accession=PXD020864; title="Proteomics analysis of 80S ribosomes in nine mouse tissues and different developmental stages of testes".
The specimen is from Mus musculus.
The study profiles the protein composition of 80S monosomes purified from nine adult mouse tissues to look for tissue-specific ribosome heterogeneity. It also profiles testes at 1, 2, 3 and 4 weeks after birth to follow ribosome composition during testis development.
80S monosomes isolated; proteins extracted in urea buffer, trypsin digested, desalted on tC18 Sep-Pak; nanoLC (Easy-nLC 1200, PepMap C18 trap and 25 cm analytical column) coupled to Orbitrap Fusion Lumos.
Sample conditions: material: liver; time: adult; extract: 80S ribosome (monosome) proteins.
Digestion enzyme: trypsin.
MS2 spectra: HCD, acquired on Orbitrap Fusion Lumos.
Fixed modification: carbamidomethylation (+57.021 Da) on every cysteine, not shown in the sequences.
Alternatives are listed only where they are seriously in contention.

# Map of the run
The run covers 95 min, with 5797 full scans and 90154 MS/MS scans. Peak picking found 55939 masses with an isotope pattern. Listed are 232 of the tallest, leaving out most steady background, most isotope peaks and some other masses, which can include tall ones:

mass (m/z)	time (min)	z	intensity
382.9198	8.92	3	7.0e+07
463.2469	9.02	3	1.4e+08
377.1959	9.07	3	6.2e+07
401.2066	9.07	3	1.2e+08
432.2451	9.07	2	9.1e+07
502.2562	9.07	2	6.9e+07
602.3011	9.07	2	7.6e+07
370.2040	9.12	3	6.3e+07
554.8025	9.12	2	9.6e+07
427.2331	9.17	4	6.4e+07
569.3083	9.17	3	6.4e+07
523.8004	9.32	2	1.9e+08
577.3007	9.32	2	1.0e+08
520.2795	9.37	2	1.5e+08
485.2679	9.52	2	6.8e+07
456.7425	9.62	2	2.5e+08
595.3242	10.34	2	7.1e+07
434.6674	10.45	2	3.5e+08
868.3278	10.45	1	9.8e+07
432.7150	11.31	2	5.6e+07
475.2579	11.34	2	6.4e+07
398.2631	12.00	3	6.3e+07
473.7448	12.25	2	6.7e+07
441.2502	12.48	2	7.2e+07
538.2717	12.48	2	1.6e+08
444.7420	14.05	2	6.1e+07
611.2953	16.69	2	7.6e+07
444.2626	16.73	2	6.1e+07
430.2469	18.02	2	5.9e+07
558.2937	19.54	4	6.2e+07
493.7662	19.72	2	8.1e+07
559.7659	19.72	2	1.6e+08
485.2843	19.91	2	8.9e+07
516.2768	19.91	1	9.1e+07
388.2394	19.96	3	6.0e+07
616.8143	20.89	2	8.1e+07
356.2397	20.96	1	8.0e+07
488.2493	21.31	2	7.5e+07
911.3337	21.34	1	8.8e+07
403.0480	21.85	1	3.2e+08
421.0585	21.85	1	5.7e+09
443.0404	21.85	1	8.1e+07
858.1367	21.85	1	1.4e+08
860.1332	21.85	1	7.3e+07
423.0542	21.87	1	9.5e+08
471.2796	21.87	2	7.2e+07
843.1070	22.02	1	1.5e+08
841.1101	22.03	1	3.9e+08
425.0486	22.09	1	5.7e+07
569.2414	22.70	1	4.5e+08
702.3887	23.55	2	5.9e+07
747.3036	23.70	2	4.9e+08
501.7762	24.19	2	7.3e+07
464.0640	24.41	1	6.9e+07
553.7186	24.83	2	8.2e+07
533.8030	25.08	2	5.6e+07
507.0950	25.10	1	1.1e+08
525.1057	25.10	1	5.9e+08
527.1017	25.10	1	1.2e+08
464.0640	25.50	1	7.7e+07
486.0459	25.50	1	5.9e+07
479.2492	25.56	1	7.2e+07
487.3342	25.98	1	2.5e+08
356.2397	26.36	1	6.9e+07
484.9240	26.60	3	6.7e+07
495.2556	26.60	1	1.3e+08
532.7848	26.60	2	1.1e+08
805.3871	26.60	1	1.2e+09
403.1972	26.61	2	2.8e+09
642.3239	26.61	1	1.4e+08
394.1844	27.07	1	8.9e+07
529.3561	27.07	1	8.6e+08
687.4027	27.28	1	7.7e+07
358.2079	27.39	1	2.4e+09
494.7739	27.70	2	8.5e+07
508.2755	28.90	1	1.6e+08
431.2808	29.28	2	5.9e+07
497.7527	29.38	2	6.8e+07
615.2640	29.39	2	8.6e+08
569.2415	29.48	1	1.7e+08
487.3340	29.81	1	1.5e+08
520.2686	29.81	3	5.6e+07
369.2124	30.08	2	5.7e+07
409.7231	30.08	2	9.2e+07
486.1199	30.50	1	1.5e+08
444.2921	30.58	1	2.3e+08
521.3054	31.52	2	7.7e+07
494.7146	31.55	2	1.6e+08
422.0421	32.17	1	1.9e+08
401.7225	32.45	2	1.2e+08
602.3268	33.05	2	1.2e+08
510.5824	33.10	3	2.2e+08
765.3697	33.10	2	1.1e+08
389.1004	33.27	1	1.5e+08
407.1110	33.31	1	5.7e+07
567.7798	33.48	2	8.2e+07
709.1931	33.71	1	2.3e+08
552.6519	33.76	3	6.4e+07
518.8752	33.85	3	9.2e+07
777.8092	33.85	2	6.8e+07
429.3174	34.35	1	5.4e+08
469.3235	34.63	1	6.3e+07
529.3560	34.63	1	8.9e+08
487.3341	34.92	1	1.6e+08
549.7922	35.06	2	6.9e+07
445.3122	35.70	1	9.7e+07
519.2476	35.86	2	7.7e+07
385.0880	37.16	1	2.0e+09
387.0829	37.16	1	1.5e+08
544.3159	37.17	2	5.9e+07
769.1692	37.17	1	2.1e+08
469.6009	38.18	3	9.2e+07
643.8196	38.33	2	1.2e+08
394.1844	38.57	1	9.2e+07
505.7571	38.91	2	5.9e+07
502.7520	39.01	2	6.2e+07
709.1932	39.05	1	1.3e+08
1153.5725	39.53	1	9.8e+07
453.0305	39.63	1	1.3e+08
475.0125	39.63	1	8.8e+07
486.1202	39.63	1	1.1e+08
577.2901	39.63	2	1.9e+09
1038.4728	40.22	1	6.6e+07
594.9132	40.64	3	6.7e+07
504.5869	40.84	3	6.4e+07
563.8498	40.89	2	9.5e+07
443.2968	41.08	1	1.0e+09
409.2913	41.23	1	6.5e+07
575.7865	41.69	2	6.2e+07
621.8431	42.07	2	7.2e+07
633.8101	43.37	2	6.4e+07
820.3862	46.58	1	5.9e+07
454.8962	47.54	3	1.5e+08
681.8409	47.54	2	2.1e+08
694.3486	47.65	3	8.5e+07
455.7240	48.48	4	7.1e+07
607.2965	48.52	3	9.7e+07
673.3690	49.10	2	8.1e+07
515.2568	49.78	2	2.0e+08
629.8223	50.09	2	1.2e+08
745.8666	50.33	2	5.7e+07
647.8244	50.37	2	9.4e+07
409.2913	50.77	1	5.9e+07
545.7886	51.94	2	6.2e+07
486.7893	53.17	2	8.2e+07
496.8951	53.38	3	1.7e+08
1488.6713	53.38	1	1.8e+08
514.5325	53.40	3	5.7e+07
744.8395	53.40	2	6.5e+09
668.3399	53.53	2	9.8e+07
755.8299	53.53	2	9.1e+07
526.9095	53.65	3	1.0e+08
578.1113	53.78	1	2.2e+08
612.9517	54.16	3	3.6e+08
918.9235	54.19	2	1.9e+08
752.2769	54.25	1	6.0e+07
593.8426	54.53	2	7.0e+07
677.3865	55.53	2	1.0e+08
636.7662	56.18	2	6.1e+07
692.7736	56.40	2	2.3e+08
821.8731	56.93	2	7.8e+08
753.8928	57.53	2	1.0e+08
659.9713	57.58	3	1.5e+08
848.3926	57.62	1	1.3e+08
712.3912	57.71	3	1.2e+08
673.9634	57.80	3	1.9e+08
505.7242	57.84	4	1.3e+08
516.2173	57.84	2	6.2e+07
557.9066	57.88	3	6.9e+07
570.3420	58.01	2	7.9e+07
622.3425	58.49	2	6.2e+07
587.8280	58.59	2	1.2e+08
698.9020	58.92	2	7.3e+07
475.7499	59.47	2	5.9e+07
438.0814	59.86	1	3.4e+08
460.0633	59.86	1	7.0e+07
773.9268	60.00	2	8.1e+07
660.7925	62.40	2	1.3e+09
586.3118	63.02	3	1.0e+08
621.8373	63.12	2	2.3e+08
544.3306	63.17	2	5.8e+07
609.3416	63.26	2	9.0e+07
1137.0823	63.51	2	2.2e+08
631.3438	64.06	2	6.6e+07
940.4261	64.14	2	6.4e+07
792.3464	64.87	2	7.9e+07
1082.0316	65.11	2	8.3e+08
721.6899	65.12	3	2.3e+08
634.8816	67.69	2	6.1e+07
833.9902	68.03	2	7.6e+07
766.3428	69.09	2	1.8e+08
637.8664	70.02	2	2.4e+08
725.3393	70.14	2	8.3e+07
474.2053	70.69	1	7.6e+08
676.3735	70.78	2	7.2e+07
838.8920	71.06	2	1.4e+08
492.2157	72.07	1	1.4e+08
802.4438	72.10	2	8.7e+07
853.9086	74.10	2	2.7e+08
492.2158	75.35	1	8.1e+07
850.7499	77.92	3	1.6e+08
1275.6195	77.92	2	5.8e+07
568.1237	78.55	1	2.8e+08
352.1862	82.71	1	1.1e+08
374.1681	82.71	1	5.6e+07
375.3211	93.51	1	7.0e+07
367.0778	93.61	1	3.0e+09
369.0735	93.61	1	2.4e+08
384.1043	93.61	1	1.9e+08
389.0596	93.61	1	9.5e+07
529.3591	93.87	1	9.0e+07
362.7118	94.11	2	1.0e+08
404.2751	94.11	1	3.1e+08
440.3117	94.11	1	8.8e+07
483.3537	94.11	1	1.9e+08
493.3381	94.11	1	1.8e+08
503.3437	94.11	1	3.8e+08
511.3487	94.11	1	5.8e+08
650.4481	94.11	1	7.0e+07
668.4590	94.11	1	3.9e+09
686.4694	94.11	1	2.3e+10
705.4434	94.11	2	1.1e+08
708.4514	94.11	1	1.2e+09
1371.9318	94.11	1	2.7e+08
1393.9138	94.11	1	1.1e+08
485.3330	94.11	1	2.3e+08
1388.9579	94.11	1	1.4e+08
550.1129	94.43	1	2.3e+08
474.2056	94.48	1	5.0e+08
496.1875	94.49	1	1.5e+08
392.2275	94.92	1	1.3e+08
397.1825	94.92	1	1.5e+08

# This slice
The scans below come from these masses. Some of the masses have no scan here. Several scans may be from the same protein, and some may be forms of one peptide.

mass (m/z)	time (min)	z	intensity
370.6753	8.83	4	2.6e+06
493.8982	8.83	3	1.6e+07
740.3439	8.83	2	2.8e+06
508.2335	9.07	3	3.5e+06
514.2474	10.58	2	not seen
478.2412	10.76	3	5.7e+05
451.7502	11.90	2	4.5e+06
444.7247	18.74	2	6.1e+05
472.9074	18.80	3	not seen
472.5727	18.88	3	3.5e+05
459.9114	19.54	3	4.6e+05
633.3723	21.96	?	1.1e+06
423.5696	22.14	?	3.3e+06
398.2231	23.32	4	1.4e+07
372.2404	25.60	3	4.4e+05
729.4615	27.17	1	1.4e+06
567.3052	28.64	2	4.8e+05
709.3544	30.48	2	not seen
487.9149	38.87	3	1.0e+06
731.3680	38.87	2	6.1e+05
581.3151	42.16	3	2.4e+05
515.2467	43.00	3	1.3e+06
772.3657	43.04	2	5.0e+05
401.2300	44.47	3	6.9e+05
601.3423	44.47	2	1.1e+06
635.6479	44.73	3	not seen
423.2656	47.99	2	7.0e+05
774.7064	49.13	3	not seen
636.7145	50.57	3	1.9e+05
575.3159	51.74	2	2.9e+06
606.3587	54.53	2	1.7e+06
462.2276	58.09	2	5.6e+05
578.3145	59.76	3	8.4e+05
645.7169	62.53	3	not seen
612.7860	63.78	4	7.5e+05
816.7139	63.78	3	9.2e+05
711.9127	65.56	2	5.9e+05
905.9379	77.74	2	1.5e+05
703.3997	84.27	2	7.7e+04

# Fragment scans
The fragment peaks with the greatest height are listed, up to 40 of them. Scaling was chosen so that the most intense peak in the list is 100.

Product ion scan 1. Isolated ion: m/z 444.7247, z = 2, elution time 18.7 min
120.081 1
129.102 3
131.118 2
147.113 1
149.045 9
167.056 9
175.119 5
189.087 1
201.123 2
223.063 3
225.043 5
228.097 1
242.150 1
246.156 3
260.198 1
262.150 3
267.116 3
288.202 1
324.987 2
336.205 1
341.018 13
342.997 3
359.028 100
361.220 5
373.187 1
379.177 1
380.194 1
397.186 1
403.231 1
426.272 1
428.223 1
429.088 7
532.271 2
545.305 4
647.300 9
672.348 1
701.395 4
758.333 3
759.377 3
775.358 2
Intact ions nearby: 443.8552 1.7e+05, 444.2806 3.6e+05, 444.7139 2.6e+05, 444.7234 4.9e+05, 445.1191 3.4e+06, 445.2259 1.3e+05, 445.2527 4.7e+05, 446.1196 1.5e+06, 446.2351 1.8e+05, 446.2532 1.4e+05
Ion assignments:
m/z 175.119: y1
m/z 242.150: b2
m/z 379.177: y6-H2O++
m/z 403.231: y3
m/z 532.271: y4
m/z 647.300: y5
m/z 758.333: y6-NH3
m/z 775.358: y6
Proposed peptide: LQDEIDR (90%)
From: Cytochrome P450 3A25 (Cyp3a25, O09158)

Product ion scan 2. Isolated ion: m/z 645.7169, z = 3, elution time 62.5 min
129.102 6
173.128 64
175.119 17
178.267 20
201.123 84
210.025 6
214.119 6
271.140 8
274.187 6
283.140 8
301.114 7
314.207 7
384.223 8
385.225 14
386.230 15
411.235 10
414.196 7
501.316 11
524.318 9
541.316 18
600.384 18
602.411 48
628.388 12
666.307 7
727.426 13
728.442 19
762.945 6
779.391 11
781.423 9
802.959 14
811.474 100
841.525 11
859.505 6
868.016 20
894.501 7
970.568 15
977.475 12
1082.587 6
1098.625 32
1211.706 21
Ion assignments:
m/z 173.128: a2
m/z 175.119: y1
m/z 201.123: b2
m/z 214.119: int VN
m/z 274.187: y2
m/z 283.140: int PAN
m/z 314.207: b3
m/z 411.235: int PANK
m/z 501.316: y4
m/z 524.318: int PANKL
m/z 541.316: y14+++
m/z 600.384: y5
m/z 727.426: y12++
m/z 728.442: y6
m/z 762.945: y13++
m/z 802.959: y14-NH3++
m/z 811.474: y14++
m/z 841.525: y7
m/z 859.505: y15-NH3++
m/z 868.016: y15++
m/z 970.568: y8
m/z 1098.625: y9
m/z 1211.706: y10
Proposed peptide: TVIPANKLQELQVNLVR (99%)
From: Histidine ammonia-lyase (Hal, P35492)

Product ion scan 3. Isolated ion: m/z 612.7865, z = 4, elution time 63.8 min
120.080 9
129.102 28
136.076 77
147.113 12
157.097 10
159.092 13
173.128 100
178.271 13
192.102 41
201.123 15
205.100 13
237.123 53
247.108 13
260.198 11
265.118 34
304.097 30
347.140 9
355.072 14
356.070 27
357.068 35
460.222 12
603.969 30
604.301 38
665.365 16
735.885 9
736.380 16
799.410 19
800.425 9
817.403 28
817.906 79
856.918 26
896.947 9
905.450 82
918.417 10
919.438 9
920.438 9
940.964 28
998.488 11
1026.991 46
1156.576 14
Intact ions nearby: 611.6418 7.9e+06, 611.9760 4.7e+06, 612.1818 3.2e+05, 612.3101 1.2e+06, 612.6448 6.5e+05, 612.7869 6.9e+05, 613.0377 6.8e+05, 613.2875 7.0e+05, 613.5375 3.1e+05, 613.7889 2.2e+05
Ion assignments:
m/z 120.080: immonium F
m/z 129.102: y1-H2O
m/z 136.076: immonium Y
m/z 147.113: y1
m/z 159.092: immonium W
m/z 237.123: a2
m/z 247.108: b2-H2O
m/z 265.118: b2
m/z 304.097: int MGD
m/z 603.969: y14+++
m/z 604.301: y14+++ isotope
m/z 665.365: y5
m/z 799.410: y12++
m/z 856.918: y13++
m/z 896.947: y14-NH3++
m/z 905.450: y14++
m/z 940.964: y15++
m/z 998.488: y16++
m/z 1026.991: y17++
Proposed peptide: YTMGDAPDFDRSQWLNEKFK (90%)
From: Glutathione S-transferase Mu 1 (Gstm1, P10649)

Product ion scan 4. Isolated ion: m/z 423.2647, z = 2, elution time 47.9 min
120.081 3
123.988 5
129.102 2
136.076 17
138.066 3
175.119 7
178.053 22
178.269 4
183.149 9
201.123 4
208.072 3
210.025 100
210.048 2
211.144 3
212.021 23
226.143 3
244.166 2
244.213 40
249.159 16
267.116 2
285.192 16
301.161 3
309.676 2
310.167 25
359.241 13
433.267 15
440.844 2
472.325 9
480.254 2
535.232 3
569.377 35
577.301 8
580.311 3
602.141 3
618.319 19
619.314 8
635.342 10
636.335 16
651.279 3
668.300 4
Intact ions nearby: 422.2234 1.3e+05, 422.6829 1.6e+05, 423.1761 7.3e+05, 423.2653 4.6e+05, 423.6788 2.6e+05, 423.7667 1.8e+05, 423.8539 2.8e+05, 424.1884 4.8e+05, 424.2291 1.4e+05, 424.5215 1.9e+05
Ion assignments:
m/z 136.076: immonium Y
m/z 175.119: y1
m/z 249.159: a2
m/z 285.192: y5++
m/z 359.241: y3
m/z 472.325: y4
m/z 569.377: y5
Proposed peptide: LYPIAIR (95%)
From: Cytochrome P450 3A25 (Cyp3a25, O09158) (or a close relative)

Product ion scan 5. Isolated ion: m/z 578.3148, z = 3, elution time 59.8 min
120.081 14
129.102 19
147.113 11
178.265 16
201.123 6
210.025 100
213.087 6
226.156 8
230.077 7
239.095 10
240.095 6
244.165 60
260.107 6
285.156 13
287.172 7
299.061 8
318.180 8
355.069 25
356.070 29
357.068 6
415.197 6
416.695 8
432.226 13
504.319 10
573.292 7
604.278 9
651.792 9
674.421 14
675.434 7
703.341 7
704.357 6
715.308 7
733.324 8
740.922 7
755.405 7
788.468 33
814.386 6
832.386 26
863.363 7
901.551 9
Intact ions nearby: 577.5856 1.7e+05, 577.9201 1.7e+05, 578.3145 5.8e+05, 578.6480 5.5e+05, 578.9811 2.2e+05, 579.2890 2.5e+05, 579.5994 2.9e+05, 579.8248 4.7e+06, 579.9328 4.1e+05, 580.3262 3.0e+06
Ion assignments:
m/z 120.081: immonium F
m/z 129.102: y1-H2O
m/z 147.113: y1
m/z 226.156: y2-H2O
m/z 244.165: y2
m/z 260.107: b2
m/z 285.156: int ING
m/z 318.180: int GLF
m/z 416.695: b7++
m/z 432.226: int NGLF
m/z 504.319: y4
m/z 604.278: b5
m/z 674.421: y6
m/z 703.341: b6
m/z 788.468: y7
m/z 814.386: b7-H2O
m/z 832.386: b7
m/z 901.551: y8
Proposed peptide: VCKTDVEINGLFIPK (99%)
From: Cytochrome P450 3A13 (Cyp3a13, Q64464)

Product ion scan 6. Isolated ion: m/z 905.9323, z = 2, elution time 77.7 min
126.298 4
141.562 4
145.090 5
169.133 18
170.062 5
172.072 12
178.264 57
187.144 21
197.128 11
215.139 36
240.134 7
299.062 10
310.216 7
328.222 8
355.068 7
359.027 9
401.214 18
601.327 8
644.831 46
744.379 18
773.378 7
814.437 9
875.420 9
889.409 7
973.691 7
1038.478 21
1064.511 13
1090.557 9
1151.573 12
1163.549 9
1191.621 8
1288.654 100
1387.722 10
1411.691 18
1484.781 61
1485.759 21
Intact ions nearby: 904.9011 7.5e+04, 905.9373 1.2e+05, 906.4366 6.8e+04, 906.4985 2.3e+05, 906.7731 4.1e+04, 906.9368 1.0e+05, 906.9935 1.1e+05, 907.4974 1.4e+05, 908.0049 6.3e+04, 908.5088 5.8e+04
Ion assignments:
m/z 172.072: b2
m/z 744.379: y7
m/z 773.378: b7
m/z 875.420: y8
m/z 1038.478: y9
m/z 1151.573: y10
m/z 1411.691: y12
Proposed peptide: GNIDPYIYMPFGNGPR (90%)
From: Cytochrome P450 3A25 (Cyp3a25, O09158)
Further peaks fit a co-eluting peptide: TLLPVPTFENVSIPER (2+), giving b2 215.139, b3 328.222, y3 401.214, y5 601.327, y7 814.437, y9 1090.557, y11 1288.654, y12 1387.722, y13 1484.781

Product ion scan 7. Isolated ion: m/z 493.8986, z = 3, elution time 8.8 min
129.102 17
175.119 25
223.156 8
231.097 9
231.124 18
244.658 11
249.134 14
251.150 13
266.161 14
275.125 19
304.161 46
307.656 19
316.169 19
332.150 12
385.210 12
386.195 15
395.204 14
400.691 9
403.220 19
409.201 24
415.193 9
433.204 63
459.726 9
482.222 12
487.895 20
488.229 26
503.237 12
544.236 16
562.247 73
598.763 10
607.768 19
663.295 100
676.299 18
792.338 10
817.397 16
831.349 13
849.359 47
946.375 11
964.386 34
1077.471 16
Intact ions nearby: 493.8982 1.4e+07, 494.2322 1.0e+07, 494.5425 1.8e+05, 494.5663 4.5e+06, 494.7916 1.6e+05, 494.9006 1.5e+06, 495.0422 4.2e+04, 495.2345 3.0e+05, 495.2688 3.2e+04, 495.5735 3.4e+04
Ion assignments:
m/z 175.119: y1
m/z 223.156: int HL-CO
m/z 231.097: int ET
m/z 249.134: b2-NH3
m/z 251.150: int HL
m/z 266.161: b2
m/z 275.125: int HH
m/z 304.161: y2
m/z 307.656: b5-NH3++
m/z 316.169: b5++
m/z 332.150: y5++
m/z 385.210: b3-H2O
m/z 386.195: b3-NH3
m/z 400.691: b7-NH3++
m/z 403.220: b3
m/z 409.201: b7++
m/z 415.193: y3-H2O
m/z 433.204: y3
m/z 459.726: b8++
m/z 487.895: precursor-H2O+++
m/z 488.229: precursor-H2O+++ isotope
m/z 503.237: int HHLD
m/z 544.236: y4-H2O
m/z 562.247: y4
m/z 598.763: y10-H2O++
m/z 607.768: y10++
m/z 663.295: y5
m/z 676.299: y11++
m/z 792.338: y6
m/z 817.397: b7
m/z 831.349: y7-H2O
m/z 849.359: y7
m/z 946.375: y8-H2O
m/z 964.386: y8
m/z 1077.471: y9
Proposed peptide: KHHLDGETEEER (99%)
From: Glutathione S-transferase Mu 1 (Gstm1, P10649)

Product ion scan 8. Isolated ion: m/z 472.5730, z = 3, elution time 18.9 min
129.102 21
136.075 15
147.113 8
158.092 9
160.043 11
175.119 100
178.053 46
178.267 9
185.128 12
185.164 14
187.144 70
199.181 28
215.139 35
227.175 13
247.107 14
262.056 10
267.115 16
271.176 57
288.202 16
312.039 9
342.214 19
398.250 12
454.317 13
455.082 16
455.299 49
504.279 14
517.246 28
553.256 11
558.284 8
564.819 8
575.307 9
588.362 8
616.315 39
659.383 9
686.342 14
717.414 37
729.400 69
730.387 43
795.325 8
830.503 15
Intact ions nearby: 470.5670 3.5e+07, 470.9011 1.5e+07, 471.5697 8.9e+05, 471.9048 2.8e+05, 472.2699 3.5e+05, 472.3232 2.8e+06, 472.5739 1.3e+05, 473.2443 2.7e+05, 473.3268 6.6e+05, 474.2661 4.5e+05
Ion assignments:
m/z 158.092: y1-NH3
m/z 175.119: y1
m/z 271.176: y2-NH3
m/z 288.202: y2
m/z 398.250: b3
m/z 504.279: y4
m/z 558.284: b4
m/z 686.342: b5
Proposed peptide: RLQCQPESELR (99%)
From: 2-oxo-4-hydroxy-4-carboxy-5-ureidoimidazoline decarboxylase (Urad, Q283N4)

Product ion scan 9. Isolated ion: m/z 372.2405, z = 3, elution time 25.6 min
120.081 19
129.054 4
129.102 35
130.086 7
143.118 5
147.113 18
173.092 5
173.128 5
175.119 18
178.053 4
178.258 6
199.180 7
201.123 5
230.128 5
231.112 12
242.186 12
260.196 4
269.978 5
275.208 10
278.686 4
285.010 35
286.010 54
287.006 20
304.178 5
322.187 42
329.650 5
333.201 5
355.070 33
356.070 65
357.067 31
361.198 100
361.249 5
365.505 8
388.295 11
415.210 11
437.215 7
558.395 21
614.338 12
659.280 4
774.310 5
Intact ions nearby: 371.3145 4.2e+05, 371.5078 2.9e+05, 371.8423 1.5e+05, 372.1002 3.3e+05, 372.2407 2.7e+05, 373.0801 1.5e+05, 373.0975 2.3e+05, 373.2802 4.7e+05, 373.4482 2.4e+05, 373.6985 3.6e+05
Ion assignments:
m/z 120.081: immonium F
m/z 129.102: y1-H2O
m/z 130.086: y1-NH3
m/z 147.113: y1
m/z 275.208: y2
m/z 304.178: b2
m/z 333.201: a3
m/z 361.198: b3
m/z 388.295: y3
m/z 558.395: y5
m/z 614.338: b6
Proposed peptide: RFGPVGILKK (99%)
From: Cytochrome P450 3A13 (Cyp3a13, Q64464)

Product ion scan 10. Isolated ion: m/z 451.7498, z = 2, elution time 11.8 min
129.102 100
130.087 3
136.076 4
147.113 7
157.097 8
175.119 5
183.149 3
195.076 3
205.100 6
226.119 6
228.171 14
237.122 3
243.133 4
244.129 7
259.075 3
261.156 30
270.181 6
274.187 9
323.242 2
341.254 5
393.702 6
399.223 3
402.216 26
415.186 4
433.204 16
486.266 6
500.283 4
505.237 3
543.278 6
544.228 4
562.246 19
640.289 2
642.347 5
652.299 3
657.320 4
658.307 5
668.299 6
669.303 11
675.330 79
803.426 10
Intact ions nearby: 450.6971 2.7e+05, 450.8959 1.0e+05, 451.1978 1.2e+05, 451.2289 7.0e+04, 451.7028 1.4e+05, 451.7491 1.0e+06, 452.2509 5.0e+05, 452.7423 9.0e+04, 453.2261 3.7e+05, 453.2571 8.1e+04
Ion assignments:
m/z 175.119: y1
m/z 228.171: b2
m/z 323.242: b3-H2O
m/z 341.254: b3
m/z 433.204: y3
m/z 562.246: y4
m/z 657.320: y5-H2O
m/z 658.307: y5-NH3
m/z 675.330: y5
Proposed peptide: KVLEEER (60%) / VKLEEER (25%)
The peaks leave doubt about the order of one residue pair.
From: Tubulin polyglutamylase TTLL6 (Ttll6, A4Q9E8), if the peptide is right

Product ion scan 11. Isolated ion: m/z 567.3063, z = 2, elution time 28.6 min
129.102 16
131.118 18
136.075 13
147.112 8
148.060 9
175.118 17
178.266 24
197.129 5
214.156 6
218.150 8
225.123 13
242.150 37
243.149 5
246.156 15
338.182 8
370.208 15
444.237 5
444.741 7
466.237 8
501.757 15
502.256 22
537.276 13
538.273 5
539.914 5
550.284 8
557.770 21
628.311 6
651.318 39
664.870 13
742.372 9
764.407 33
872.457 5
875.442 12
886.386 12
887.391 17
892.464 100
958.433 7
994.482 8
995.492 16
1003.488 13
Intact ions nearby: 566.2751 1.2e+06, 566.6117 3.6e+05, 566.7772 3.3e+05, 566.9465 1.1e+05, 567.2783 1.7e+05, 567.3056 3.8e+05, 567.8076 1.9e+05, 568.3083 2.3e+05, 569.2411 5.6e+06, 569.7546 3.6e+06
Ion assignments:
m/z 136.075: immonium Y
m/z 175.118: y1
m/z 214.156: a2
m/z 225.123: b2-NH3
m/z 242.150: b2
m/z 338.182: y2
m/z 370.208: b3
m/z 466.237: y3
m/z 502.256: y8-NH3++
m/z 537.276: y4
m/z 651.318: y5
m/z 764.407: y6
m/z 875.442: y7-NH3
m/z 892.464: y7
m/z 1003.488: y8-NH3
Proposed peptide: LQQLNAQYR (99%)
From: 2-oxo-4-hydroxy-4-carboxy-5-ureidoimidazoline decarboxylase (Urad, Q283N4)

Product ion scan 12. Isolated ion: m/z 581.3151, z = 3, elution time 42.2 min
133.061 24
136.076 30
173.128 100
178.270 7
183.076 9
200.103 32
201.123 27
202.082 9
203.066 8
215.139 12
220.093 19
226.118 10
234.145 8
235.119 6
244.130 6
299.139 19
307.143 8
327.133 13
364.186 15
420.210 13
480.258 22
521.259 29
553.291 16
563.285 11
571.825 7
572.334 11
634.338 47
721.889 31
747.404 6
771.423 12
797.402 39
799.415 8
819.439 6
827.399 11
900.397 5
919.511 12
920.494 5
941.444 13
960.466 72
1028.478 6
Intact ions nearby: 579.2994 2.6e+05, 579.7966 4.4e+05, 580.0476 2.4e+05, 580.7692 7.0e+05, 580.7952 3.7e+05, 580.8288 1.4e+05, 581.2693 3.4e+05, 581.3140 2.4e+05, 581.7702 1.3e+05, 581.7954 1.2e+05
Ion assignments:
m/z 183.076: b2-NH3
m/z 200.103: b2
m/z 307.143: y2
m/z 721.889: y12++
m/z 771.423: y13++
Proposed peptide: AQVPAEQKELNIICK picked at isotope +1 (60%)
From: Sulfite oxidase, mitochondrial (Suox, Q8R086), if the peptide is right

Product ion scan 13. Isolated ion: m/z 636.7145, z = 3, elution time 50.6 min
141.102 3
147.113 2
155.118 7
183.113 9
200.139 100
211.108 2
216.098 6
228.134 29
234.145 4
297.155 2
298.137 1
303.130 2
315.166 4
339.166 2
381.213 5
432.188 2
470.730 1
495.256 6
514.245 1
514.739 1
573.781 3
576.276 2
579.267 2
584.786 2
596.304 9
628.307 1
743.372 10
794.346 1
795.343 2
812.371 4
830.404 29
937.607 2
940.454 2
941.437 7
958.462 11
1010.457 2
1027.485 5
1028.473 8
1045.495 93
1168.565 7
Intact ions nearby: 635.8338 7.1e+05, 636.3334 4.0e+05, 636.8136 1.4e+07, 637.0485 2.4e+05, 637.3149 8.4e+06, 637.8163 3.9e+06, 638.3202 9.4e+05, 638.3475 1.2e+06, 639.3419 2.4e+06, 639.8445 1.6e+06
Ion assignments:
m/z 147.113: y1
m/z 183.113: b2-H2O
m/z 937.607: y8
Proposed peptide: ISREPIFQPEKPIILK (60%)
From: Cytochrome P450 3A25 (Cyp3a25, O09158), if the peptide is right
Further peaks fit a co-eluting peptide: NISQSFTNFSK (2+), giving b2 228.134, y2 234.145, b3 315.166, y3 381.213, y4 495.256, y5 596.304, y6 743.372, y7 830.404, y8 958.462, y9 1045.495

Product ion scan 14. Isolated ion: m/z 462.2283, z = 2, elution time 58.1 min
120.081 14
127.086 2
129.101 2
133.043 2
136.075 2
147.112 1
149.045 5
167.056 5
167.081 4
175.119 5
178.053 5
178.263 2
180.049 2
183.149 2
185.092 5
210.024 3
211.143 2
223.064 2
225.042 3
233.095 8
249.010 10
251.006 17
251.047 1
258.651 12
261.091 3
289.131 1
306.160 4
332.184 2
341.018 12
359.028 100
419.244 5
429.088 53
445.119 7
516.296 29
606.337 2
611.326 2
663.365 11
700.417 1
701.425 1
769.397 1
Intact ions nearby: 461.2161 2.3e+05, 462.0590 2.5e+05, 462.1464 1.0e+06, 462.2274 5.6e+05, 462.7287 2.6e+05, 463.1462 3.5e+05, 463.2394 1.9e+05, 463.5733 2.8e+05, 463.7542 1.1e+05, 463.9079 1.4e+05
Ion assignments:
m/z 120.081: immonium F
m/z 175.119: y1
m/z 233.095: a2
m/z 258.651: y4++
m/z 261.091: b2
m/z 289.131: y2-NH3
m/z 306.160: y2
m/z 332.184: y5++
m/z 419.244: y3
m/z 516.296: y4
m/z 663.365: y5
Proposed peptide: EMFPIMR (99%)
From: Cytochrome P450 3A25 (Cyp3a25, O09158)

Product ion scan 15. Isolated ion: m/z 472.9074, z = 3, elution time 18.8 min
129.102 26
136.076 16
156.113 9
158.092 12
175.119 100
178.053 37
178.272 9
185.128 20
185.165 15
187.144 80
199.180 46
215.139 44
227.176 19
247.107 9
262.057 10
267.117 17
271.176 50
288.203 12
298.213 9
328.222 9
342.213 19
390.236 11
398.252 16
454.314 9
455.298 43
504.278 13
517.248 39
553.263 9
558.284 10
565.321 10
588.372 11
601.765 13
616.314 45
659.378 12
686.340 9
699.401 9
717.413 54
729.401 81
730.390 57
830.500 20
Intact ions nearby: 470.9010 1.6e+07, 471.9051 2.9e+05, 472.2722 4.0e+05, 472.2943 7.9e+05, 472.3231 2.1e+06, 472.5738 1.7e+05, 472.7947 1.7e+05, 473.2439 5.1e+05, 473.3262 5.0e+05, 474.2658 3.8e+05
Ion assignments:
m/z 158.092: y1-NH3
m/z 175.119: y1
m/z 271.176: y2-NH3
m/z 288.203: y2
m/z 398.252: b3
m/z 504.278: y4
m/z 558.284: b4
m/z 686.340: b5
Proposed peptide: RLQCQPESELR picked at isotope +1 (99%)
From: 2-oxo-4-hydroxy-4-carboxy-5-ureidoimidazoline decarboxylase (Urad, Q283N4)

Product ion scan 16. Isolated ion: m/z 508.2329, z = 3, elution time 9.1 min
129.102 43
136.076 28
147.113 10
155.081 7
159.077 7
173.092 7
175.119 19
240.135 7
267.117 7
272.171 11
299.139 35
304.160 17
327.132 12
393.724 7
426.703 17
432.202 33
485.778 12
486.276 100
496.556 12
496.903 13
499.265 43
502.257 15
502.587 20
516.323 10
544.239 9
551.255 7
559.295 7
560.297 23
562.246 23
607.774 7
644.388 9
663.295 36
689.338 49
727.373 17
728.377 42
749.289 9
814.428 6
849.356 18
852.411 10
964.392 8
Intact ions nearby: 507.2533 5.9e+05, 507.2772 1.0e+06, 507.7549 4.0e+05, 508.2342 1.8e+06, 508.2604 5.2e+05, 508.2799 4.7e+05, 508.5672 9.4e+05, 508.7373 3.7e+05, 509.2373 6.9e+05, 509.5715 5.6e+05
Ion assignments:
m/z 175.119: y1
m/z 304.160: y2
m/z 544.239: y4-H2O
m/z 562.246: y4
m/z 607.774: y10++
m/z 663.295: y5
m/z 849.356: y7
m/z 964.392: y8
Proposed peptide: K(carb)HHLDGETEEER (20%) / (carb)-KHHLDGETEEER (15%)
Same sequence; the site is what is uncertain.
From: Glutathione S-transferase Mu 1 (Gstm1, P10649), if the peptide is right

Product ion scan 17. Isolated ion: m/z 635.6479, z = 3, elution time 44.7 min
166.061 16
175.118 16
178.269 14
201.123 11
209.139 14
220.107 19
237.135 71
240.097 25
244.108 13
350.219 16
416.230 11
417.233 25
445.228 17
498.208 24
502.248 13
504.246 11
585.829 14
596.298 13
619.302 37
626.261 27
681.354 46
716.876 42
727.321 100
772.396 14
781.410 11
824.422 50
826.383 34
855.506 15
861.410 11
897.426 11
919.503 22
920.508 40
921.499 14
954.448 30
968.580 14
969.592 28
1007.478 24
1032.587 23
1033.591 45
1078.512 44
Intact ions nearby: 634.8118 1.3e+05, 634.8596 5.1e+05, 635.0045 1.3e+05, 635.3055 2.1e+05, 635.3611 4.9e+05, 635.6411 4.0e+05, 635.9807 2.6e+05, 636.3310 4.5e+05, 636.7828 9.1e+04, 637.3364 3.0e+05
Ion assignments:
m/z 175.118: y1
m/z 240.097: b2-H2O
m/z 596.298: y10++
m/z 681.354: y12++
m/z 716.876: y13++
m/z 772.396: y14-NH3++
m/z 824.422: y15++
Proposed peptide: EQSQAGLTSLDTDDRLR (90%)
From: 2-oxo-4-hydroxy-4-carboxy-5-ureidoimidazoline decarboxylase (Urad, Q283N4)

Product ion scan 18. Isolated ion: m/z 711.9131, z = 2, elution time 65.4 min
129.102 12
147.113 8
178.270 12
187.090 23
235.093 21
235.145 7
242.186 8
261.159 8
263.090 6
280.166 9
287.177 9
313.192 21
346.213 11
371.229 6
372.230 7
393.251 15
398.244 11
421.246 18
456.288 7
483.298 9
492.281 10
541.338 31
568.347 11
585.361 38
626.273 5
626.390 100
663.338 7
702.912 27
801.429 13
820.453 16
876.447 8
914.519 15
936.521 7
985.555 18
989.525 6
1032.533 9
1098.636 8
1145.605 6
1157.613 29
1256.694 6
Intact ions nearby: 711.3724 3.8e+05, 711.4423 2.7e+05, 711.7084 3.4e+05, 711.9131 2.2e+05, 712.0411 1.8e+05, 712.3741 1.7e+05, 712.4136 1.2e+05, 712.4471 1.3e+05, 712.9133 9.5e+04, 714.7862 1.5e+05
Ion assignments:
m/z 129.102: y1-H2O
m/z 147.113: y1
m/z 242.186: y2-H2O
m/z 421.246: b4-NH3
m/z 492.281: b5-NH3
m/z 585.361: y5
m/z 702.912: precursor-H2O++
m/z 801.429: y7
m/z 820.453: b8-H2O
m/z 914.519: y8
m/z 985.555: y9
m/z 1032.533: b10-H2O
m/z 1098.636: y10
Proposed peptide: QPVLAITDPDIIK (99%)
From: Cytochrome P450 3A13 (Cyp3a13, Q64464)

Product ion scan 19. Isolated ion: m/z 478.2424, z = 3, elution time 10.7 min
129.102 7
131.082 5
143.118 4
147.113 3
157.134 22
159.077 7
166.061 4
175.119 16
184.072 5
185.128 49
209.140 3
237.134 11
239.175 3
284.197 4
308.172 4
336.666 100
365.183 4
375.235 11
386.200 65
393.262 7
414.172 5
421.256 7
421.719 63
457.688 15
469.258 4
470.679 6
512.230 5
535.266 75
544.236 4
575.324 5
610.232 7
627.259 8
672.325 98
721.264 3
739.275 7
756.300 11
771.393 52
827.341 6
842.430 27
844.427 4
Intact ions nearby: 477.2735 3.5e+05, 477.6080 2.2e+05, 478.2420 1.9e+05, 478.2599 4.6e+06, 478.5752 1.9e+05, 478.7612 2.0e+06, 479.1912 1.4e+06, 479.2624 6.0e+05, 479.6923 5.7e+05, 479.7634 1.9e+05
Ion assignments:
m/z 129.102: y1-H2O
m/z 147.113: y1
m/z 336.666: b5++
m/z 365.183: y3
m/z 544.236: b4
m/z 575.324: y5
m/z 672.325: b5
Proposed peptide: REEEKGEPISMK (90%)
From: Cytochrome P450 3A25 (Cyp3a25, O09158)
Further peaks fit a co-eluting peptide: IAVHCTVR (2+), giving y1 175.119, b2 185.128, b3 284.197, y3 375.235, b4 421.256, y4 535.266, y6 771.393, y7 842.430

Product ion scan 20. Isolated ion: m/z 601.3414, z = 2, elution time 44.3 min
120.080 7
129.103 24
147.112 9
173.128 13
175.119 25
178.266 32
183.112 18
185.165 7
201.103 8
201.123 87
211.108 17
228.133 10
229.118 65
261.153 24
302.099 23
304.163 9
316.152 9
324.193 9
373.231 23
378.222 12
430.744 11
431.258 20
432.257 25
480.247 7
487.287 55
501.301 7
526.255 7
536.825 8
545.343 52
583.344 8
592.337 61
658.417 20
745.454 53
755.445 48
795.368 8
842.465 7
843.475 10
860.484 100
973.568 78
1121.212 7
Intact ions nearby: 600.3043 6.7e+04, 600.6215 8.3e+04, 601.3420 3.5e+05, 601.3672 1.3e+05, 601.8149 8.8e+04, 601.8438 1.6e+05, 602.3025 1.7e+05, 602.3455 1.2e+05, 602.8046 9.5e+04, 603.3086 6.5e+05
Ion assignments:
m/z 175.119: y1
m/z 201.123: a2
m/z 211.108: b2-H2O
m/z 229.118: b2
m/z 304.163: y2
m/z 316.152: int IDS
m/z 324.193: b3-H2O
m/z 373.231: y6++
m/z 430.744: y7++
m/z 432.257: y3
m/z 487.287: y8++
m/z 526.255: b5-H2O
m/z 536.825: y9++
m/z 545.343: y4
m/z 592.337: precursor-H2O++
m/z 658.417: y5
m/z 745.454: y6
m/z 842.465: y7-H2O
m/z 860.484: y7
m/z 973.568: y8
Proposed peptide: EVIDSIIKER (99%)
From: Histidine ammonia-lyase (Hal, P35492)

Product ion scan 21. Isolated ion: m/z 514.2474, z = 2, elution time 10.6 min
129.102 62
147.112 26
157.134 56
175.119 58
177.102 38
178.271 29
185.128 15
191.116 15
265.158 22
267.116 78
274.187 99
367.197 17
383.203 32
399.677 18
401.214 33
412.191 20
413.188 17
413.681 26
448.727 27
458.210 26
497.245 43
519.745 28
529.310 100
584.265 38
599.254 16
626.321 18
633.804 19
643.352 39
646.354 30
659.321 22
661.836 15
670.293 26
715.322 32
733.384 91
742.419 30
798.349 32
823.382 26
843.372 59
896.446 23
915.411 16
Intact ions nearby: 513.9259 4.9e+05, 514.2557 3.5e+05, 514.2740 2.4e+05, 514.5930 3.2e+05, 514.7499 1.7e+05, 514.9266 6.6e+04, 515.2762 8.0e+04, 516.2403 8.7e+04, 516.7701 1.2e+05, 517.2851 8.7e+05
Ion assignments:
m/z 175.119: y1
m/z 267.116: a2
m/z 274.187: y2
m/z 367.197: y6++
m/z 448.727: y7++
m/z 646.354: y5
m/z 733.384: y6
m/z 896.446: y7
Proposed peptide: MYSKEDVR (99%)
From: Sulfite oxidase, mitochondrial (Suox, Q8R086)
Further peaks fit a co-eluting peptide: AFHNEAQVNPERK (3+), giving y1 147.112, y4 529.310, b5 599.254, y5 643.352, b6 670.293, y6 742.419, b7 798.349

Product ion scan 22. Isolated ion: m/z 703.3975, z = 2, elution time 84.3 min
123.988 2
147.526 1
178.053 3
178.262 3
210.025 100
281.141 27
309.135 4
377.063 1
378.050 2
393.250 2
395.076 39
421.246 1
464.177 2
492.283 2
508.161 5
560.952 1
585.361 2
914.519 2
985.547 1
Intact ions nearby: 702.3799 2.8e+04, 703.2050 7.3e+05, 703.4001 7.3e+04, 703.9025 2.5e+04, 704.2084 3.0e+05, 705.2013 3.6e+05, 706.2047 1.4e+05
Relative to scan 18, the neutral mass is about 17.03 Da lighter. Recurring here: that scan's y5, y8 and y9.
Ion assignments:
m/z 393.250: a4
m/z 421.246: b4
m/z 492.283: b5
m/z 585.361: y5
m/z 914.519: y8
m/z 985.547: y9
Proposed peptide: (pyro)-QPVLAITDPDIIK (90%)
From: Cytochrome P450 3A13 (Cyp3a13, Q64464)

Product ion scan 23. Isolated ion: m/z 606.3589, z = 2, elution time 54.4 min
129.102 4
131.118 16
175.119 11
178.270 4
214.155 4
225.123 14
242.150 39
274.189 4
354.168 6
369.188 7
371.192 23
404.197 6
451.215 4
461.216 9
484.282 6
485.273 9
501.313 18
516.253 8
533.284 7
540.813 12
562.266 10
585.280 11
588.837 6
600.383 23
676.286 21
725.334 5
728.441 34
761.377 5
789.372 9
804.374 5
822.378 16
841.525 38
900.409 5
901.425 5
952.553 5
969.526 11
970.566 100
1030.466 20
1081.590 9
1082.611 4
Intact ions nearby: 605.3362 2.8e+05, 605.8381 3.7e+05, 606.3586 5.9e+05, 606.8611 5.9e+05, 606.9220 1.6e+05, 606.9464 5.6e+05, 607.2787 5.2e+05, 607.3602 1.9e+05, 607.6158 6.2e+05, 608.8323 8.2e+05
Against scan 2, this peptide measures about 723.43 Da lighter. The peaks in common include scan 2's y1, y2, y4, y5, y6, y7 and y8.
Ion assignments:
m/z 175.119: y1
m/z 214.155: a2
m/z 225.123: b2-NH3
m/z 242.150: b2
m/z 274.189: y2
m/z 354.168: b3-NH3
m/z 371.192: b3
m/z 501.313: y4
m/z 540.813: y9-H2O++
m/z 600.383: y5
m/z 728.441: y6
m/z 841.525: y7
m/z 952.553: y8-H2O
m/z 970.566: y8
m/z 1081.590: y9-NH3
Proposed peptide: LQELQVNLVR (99%)
From: Histidine ammonia-lyase (Hal, P35492)

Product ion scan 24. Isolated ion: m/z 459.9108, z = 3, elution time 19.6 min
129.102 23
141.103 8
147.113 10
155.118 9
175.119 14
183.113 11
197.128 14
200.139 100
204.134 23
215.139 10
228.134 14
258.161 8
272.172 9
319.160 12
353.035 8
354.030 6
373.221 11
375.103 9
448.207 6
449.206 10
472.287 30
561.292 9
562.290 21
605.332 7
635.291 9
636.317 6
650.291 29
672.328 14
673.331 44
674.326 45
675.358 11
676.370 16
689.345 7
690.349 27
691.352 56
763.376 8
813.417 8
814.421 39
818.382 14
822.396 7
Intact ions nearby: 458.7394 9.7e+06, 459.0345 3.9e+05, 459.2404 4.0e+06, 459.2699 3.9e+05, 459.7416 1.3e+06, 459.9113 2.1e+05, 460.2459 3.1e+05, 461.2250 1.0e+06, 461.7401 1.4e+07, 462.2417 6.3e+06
Ion assignments:
m/z 175.119: y1
m/z 197.128: b2-H2O
m/z 215.139: b2
m/z 822.396: y8
Proposed peptide: LTDLLGAHSHSAR (60%)
From: 2-oxo-4-hydroxy-4-carboxy-5-ureidoimidazoline decarboxylase (Urad, Q283N4), if the peptide is right
Further peaks fit a co-eluting peptide: NIQLEDGK (2+), giving y1 147.113, y2 204.134, b2 228.134, y3 319.160, y4 448.207, y5 561.292, y6 689.345

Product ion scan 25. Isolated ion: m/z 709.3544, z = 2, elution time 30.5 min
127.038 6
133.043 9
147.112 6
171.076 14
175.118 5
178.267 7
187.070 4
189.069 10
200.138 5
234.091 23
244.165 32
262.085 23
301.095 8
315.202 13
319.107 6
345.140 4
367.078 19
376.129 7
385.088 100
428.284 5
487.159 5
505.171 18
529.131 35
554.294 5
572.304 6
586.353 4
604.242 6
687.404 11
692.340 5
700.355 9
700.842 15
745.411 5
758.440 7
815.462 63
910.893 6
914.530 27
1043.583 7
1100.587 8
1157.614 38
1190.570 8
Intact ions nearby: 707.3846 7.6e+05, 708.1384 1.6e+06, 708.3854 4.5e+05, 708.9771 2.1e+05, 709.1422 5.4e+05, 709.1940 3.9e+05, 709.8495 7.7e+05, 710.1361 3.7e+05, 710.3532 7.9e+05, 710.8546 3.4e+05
Ion assignments:
m/z 175.118: y1
m/z 200.138: a2
m/z 700.355: precursor-H2O++
m/z 700.842: precursor-NH3++
m/z 745.411: y6
m/z 1190.570: y10
Proposed peptide: QVADQMWQAGKR (90%)
From: Protein YIPF3 (Yipf3, Q3UDR8)
Further peaks fit a co-eluting peptide: CTGGEVGATSALAPK (2+), giving y1 147.112, y2 244.165, b2 262.085, y3 315.202, b3 319.107, b4 376.129, y4 428.284, b5 505.171, y6 586.353, b6 604.242, y7 687.404, y8 758.440, y9 815.462, y10 914.530, y12 1100.587, y13 1157.614

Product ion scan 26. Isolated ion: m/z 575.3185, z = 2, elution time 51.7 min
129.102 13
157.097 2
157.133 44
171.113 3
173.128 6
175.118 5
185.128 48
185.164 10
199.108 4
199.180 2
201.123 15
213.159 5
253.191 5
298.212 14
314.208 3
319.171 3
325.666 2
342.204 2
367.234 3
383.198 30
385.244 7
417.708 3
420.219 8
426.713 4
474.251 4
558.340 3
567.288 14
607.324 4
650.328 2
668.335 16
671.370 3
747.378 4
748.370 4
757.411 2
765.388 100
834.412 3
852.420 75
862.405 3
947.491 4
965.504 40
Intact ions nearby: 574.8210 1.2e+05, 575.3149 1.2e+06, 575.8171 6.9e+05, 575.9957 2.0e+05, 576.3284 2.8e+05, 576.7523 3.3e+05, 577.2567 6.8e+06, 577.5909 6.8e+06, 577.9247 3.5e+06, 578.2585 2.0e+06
Ion assignments:
m/z 157.133: a2
m/z 171.113: int PT-CO
m/z 173.128: int LS-CO
m/z 175.118: y1
m/z 185.128: b2
m/z 199.108: int PT
m/z 201.123: int LS
m/z 298.212: b3
m/z 314.208: int LLS
m/z 319.171: y3
m/z 325.666: y6-H2O++
m/z 367.234: b4-H2O
m/z 383.198: y7++
m/z 385.244: b4
m/z 417.708: y8-H2O++
m/z 420.219: y4
m/z 426.713: y8++
m/z 474.251: y9-H2O++
m/z 567.288: y5
m/z 650.328: y6-H2O
m/z 668.335: y6
m/z 747.378: y7-H2O
m/z 765.388: y7
m/z 834.412: y8-H2O
m/z 852.420: y8
m/z 947.491: y9-H2O
m/z 965.504: y9
Proposed peptide: ALLSPTFTSGR (99%)
From: Cytochrome P450 3A13 (Cyp3a13, Q64464)

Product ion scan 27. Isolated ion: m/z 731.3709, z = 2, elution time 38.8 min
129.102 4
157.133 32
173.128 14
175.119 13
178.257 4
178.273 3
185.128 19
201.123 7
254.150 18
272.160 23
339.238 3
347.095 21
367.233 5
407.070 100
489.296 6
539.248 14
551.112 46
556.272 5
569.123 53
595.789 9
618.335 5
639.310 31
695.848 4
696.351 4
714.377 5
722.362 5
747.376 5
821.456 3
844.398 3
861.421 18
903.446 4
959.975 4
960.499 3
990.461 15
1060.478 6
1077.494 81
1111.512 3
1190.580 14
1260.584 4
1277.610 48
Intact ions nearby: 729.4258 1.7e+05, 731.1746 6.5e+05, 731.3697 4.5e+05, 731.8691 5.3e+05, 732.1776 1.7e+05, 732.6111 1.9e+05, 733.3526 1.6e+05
Ion assignments:
m/z 157.133: a2
m/z 173.128: int IS-CO
m/z 175.119: y1
m/z 185.128: b2
m/z 201.123: int IS
m/z 254.150: b3-H2O
m/z 272.160: b3
m/z 367.233: b4-H2O
m/z 489.296: y3
m/z 539.248: y8++
m/z 595.789: y9++
m/z 618.335: y4
m/z 639.310: y10++
m/z 695.848: y11++
m/z 696.351: y11++ isotope
m/z 722.362: precursor-H2O++
m/z 747.376: y5
m/z 844.398: b8
m/z 861.421: y6
m/z 990.461: y7
m/z 1077.494: y8
m/z 1190.580: y9
m/z 1260.584: y10-NH3
m/z 1277.610: y10
Proposed peptide: AISISENEEWKR (99%)
From: Cytochrome P450 3A13 (Cyp3a13, Q64464)

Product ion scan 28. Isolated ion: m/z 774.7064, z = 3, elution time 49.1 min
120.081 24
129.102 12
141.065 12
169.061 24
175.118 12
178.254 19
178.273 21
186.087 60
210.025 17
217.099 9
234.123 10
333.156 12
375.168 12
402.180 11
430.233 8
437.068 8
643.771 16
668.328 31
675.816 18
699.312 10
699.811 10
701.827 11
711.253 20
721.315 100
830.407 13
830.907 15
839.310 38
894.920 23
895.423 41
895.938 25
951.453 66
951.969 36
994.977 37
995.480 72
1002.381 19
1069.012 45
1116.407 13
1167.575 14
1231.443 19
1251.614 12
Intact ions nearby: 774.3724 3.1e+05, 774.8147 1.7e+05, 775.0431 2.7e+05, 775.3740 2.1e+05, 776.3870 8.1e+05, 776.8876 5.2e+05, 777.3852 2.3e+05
Ion assignments:
m/z 120.081: immonium F
m/z 129.102: y1-H2O
m/z 169.061: b2-NH3
m/z 186.087: b2
m/z 333.156: b3
m/z 402.180: b4-H2O
m/z 668.328: y6
m/z 830.407: y15++
m/z 830.907: y15++ isotope
m/z 894.920: y16++
m/z 895.423: y16++ isotope
m/z 951.453: y9
m/z 994.977: y18++
m/z 995.480: y18++ isotope
Proposed peptide: ANFSLEDIQHSKGPEPYSSSK picked at isotope +1 (80%) / ANFSLEDIQ(deam)HSKGPEPYSSSK (10%)
The 1 Da shift has two readings: isotope or deamidation.
From: 3-keto-steroid reductase/17-beta-hydroxysteroid dehydrogenase 7 (Hsd17b7, O88736)

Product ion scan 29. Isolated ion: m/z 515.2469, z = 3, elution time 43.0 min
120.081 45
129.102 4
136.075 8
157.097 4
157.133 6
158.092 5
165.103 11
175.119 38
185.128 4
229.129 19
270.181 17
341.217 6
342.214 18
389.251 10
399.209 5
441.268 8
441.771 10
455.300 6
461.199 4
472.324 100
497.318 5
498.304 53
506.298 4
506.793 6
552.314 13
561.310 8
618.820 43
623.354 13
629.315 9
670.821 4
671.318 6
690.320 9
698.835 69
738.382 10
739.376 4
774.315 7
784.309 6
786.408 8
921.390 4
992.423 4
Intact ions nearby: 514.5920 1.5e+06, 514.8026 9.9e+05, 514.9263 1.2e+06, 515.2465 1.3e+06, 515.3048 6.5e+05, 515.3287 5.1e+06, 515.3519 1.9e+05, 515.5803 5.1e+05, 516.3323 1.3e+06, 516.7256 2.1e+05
Ion assignments:
m/z 120.081: immonium F
m/z 136.075: immonium Y
m/z 158.092: y1-NH3
m/z 175.119: y1
m/z 389.251: y3
m/z 461.199: b7++
m/z 552.314: y4
m/z 561.310: y9++
m/z 618.820: y10++
m/z 623.354: y5
m/z 690.320: y11-NH3++
m/z 698.835: y11++
m/z 738.382: y6
m/z 921.390: b7
m/z 992.423: b8
Proposed peptide: FCDRVQDAYTLR (99%)
From: Histidine ammonia-lyase (Hal, P35492)

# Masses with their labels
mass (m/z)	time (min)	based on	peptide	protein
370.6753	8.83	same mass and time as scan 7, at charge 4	KHHLDGETEEER	Gstm1
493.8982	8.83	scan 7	KHHLDGETEEER	Gstm1
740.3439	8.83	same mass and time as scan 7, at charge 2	KHHLDGETEEER	Gstm1
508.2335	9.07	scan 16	K(carb)HHLDGETEEER (only a guess)	Gstm1, if the peptide is right
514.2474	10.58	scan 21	MYSKEDVR	Suox
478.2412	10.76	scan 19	REEEKGEPISMK	Cyp3a25
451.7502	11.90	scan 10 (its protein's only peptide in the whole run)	KVLEEER (uncertain)	Ttll6, if the peptide is right (rests on one peptide)
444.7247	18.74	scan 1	LQDEIDR	Cyp3a25
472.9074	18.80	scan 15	RLQCQPESELR picked at isotope +1	Urad
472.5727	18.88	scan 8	RLQCQPESELR	Urad
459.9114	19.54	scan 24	LTDLLGAHSHSAR (uncertain)	Urad, if the peptide is right
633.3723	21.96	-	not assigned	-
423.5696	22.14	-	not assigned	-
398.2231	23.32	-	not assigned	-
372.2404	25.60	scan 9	RFGPVGILKK	Cyp3a13
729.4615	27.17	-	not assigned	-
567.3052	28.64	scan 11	LQQLNAQYR	Urad
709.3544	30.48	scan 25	QVADQMWQAGKR	Yipf3
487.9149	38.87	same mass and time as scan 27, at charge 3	AISISENEEWKR	Cyp3a13
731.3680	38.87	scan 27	AISISENEEWKR	Cyp3a13
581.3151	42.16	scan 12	AQVPAEQKELNIICK picked at isotope +1 (uncertain)	Suox, if the peptide is right
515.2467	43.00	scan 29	FCDRVQDAYTLR	Hal
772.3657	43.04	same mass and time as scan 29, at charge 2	FCDRVQDAYTLR	Hal
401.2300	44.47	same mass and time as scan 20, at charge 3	EVIDSIIKER	Hal
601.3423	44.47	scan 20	EVIDSIIKER	Hal
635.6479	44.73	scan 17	EQSQAGLTSLDTDDRLR	Urad
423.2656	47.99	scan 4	LYPIAIR	Cyp3a25 (or a close relative)
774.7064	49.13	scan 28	ANFSLEDIQHSKGPEPYSSSK picked at isotope +1 (uncertain)	Hsd17b7
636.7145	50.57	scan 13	ISREPIFQPEKPIILK (uncertain)	Cyp3a25, if the peptide is right
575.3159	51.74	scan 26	ALLSPTFTSGR	Cyp3a13
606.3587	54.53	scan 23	LQELQVNLVR	Hal
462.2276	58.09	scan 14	EMFPIMR	Cyp3a25
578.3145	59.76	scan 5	VCKTDVEINGLFIPK	Cyp3a13
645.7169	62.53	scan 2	TVIPANKLQELQVNLVR	Hal
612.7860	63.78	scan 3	YTMGDAPDFDRSQWLNEKFK	Gstm1
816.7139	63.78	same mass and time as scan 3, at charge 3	YTMGDAPDFDRSQWLNEKFK	Gstm1
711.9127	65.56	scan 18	QPVLAITDPDIIK	Cyp3a13
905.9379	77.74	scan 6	GNIDPYIYMPFGNGPR	Cyp3a25
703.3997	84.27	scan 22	(pyro)-QPVLAITDPDIIK	Cyp3a13

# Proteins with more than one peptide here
- Scans 1, 4, 6, 14 and 19: 5 peptides of Cytochrome P450 3A25 (Cyp3a25, O09158). These scans cover residues 144-150, 162-173, 331-337, 366-372 and 425-440 of its 503 residues. 1 of the peptides could also come from a close relative. Scan 13 may belong here too.
- Scans 2, 20, 23 and 29: 4 peptides of Histidine ammonia-lyase (Hal, P35492). These scans cover residues 151-160, 176-192 and 387-398 of its 657 residues.
- Scans 3 and 7: 2 peptides of Glutathione S-transferase Mu 1 (Gstm1, P10649). These scans cover residues 33-52 and 83-94 of its 218 residues. Scan 16 may belong here too.
- Scans 5, 9, 18, 22, 26 and 27: 5 peptides of Cytochrome P450 3A13 (Cyp3a13, Q64464). These scans cover residues 79-91, 107-128, 131-141 and 376-390 of its 503 residues.
- Scans 8, 11, 15 and 17: 3 peptides of 2-oxo-4-hydroxy-4-carboxy-5-ureidoimidazoline decarboxylase (Urad, Q283N4). These scans cover residues 87-112 and 138-148 of its 178 residues. Scan 24 may belong here too.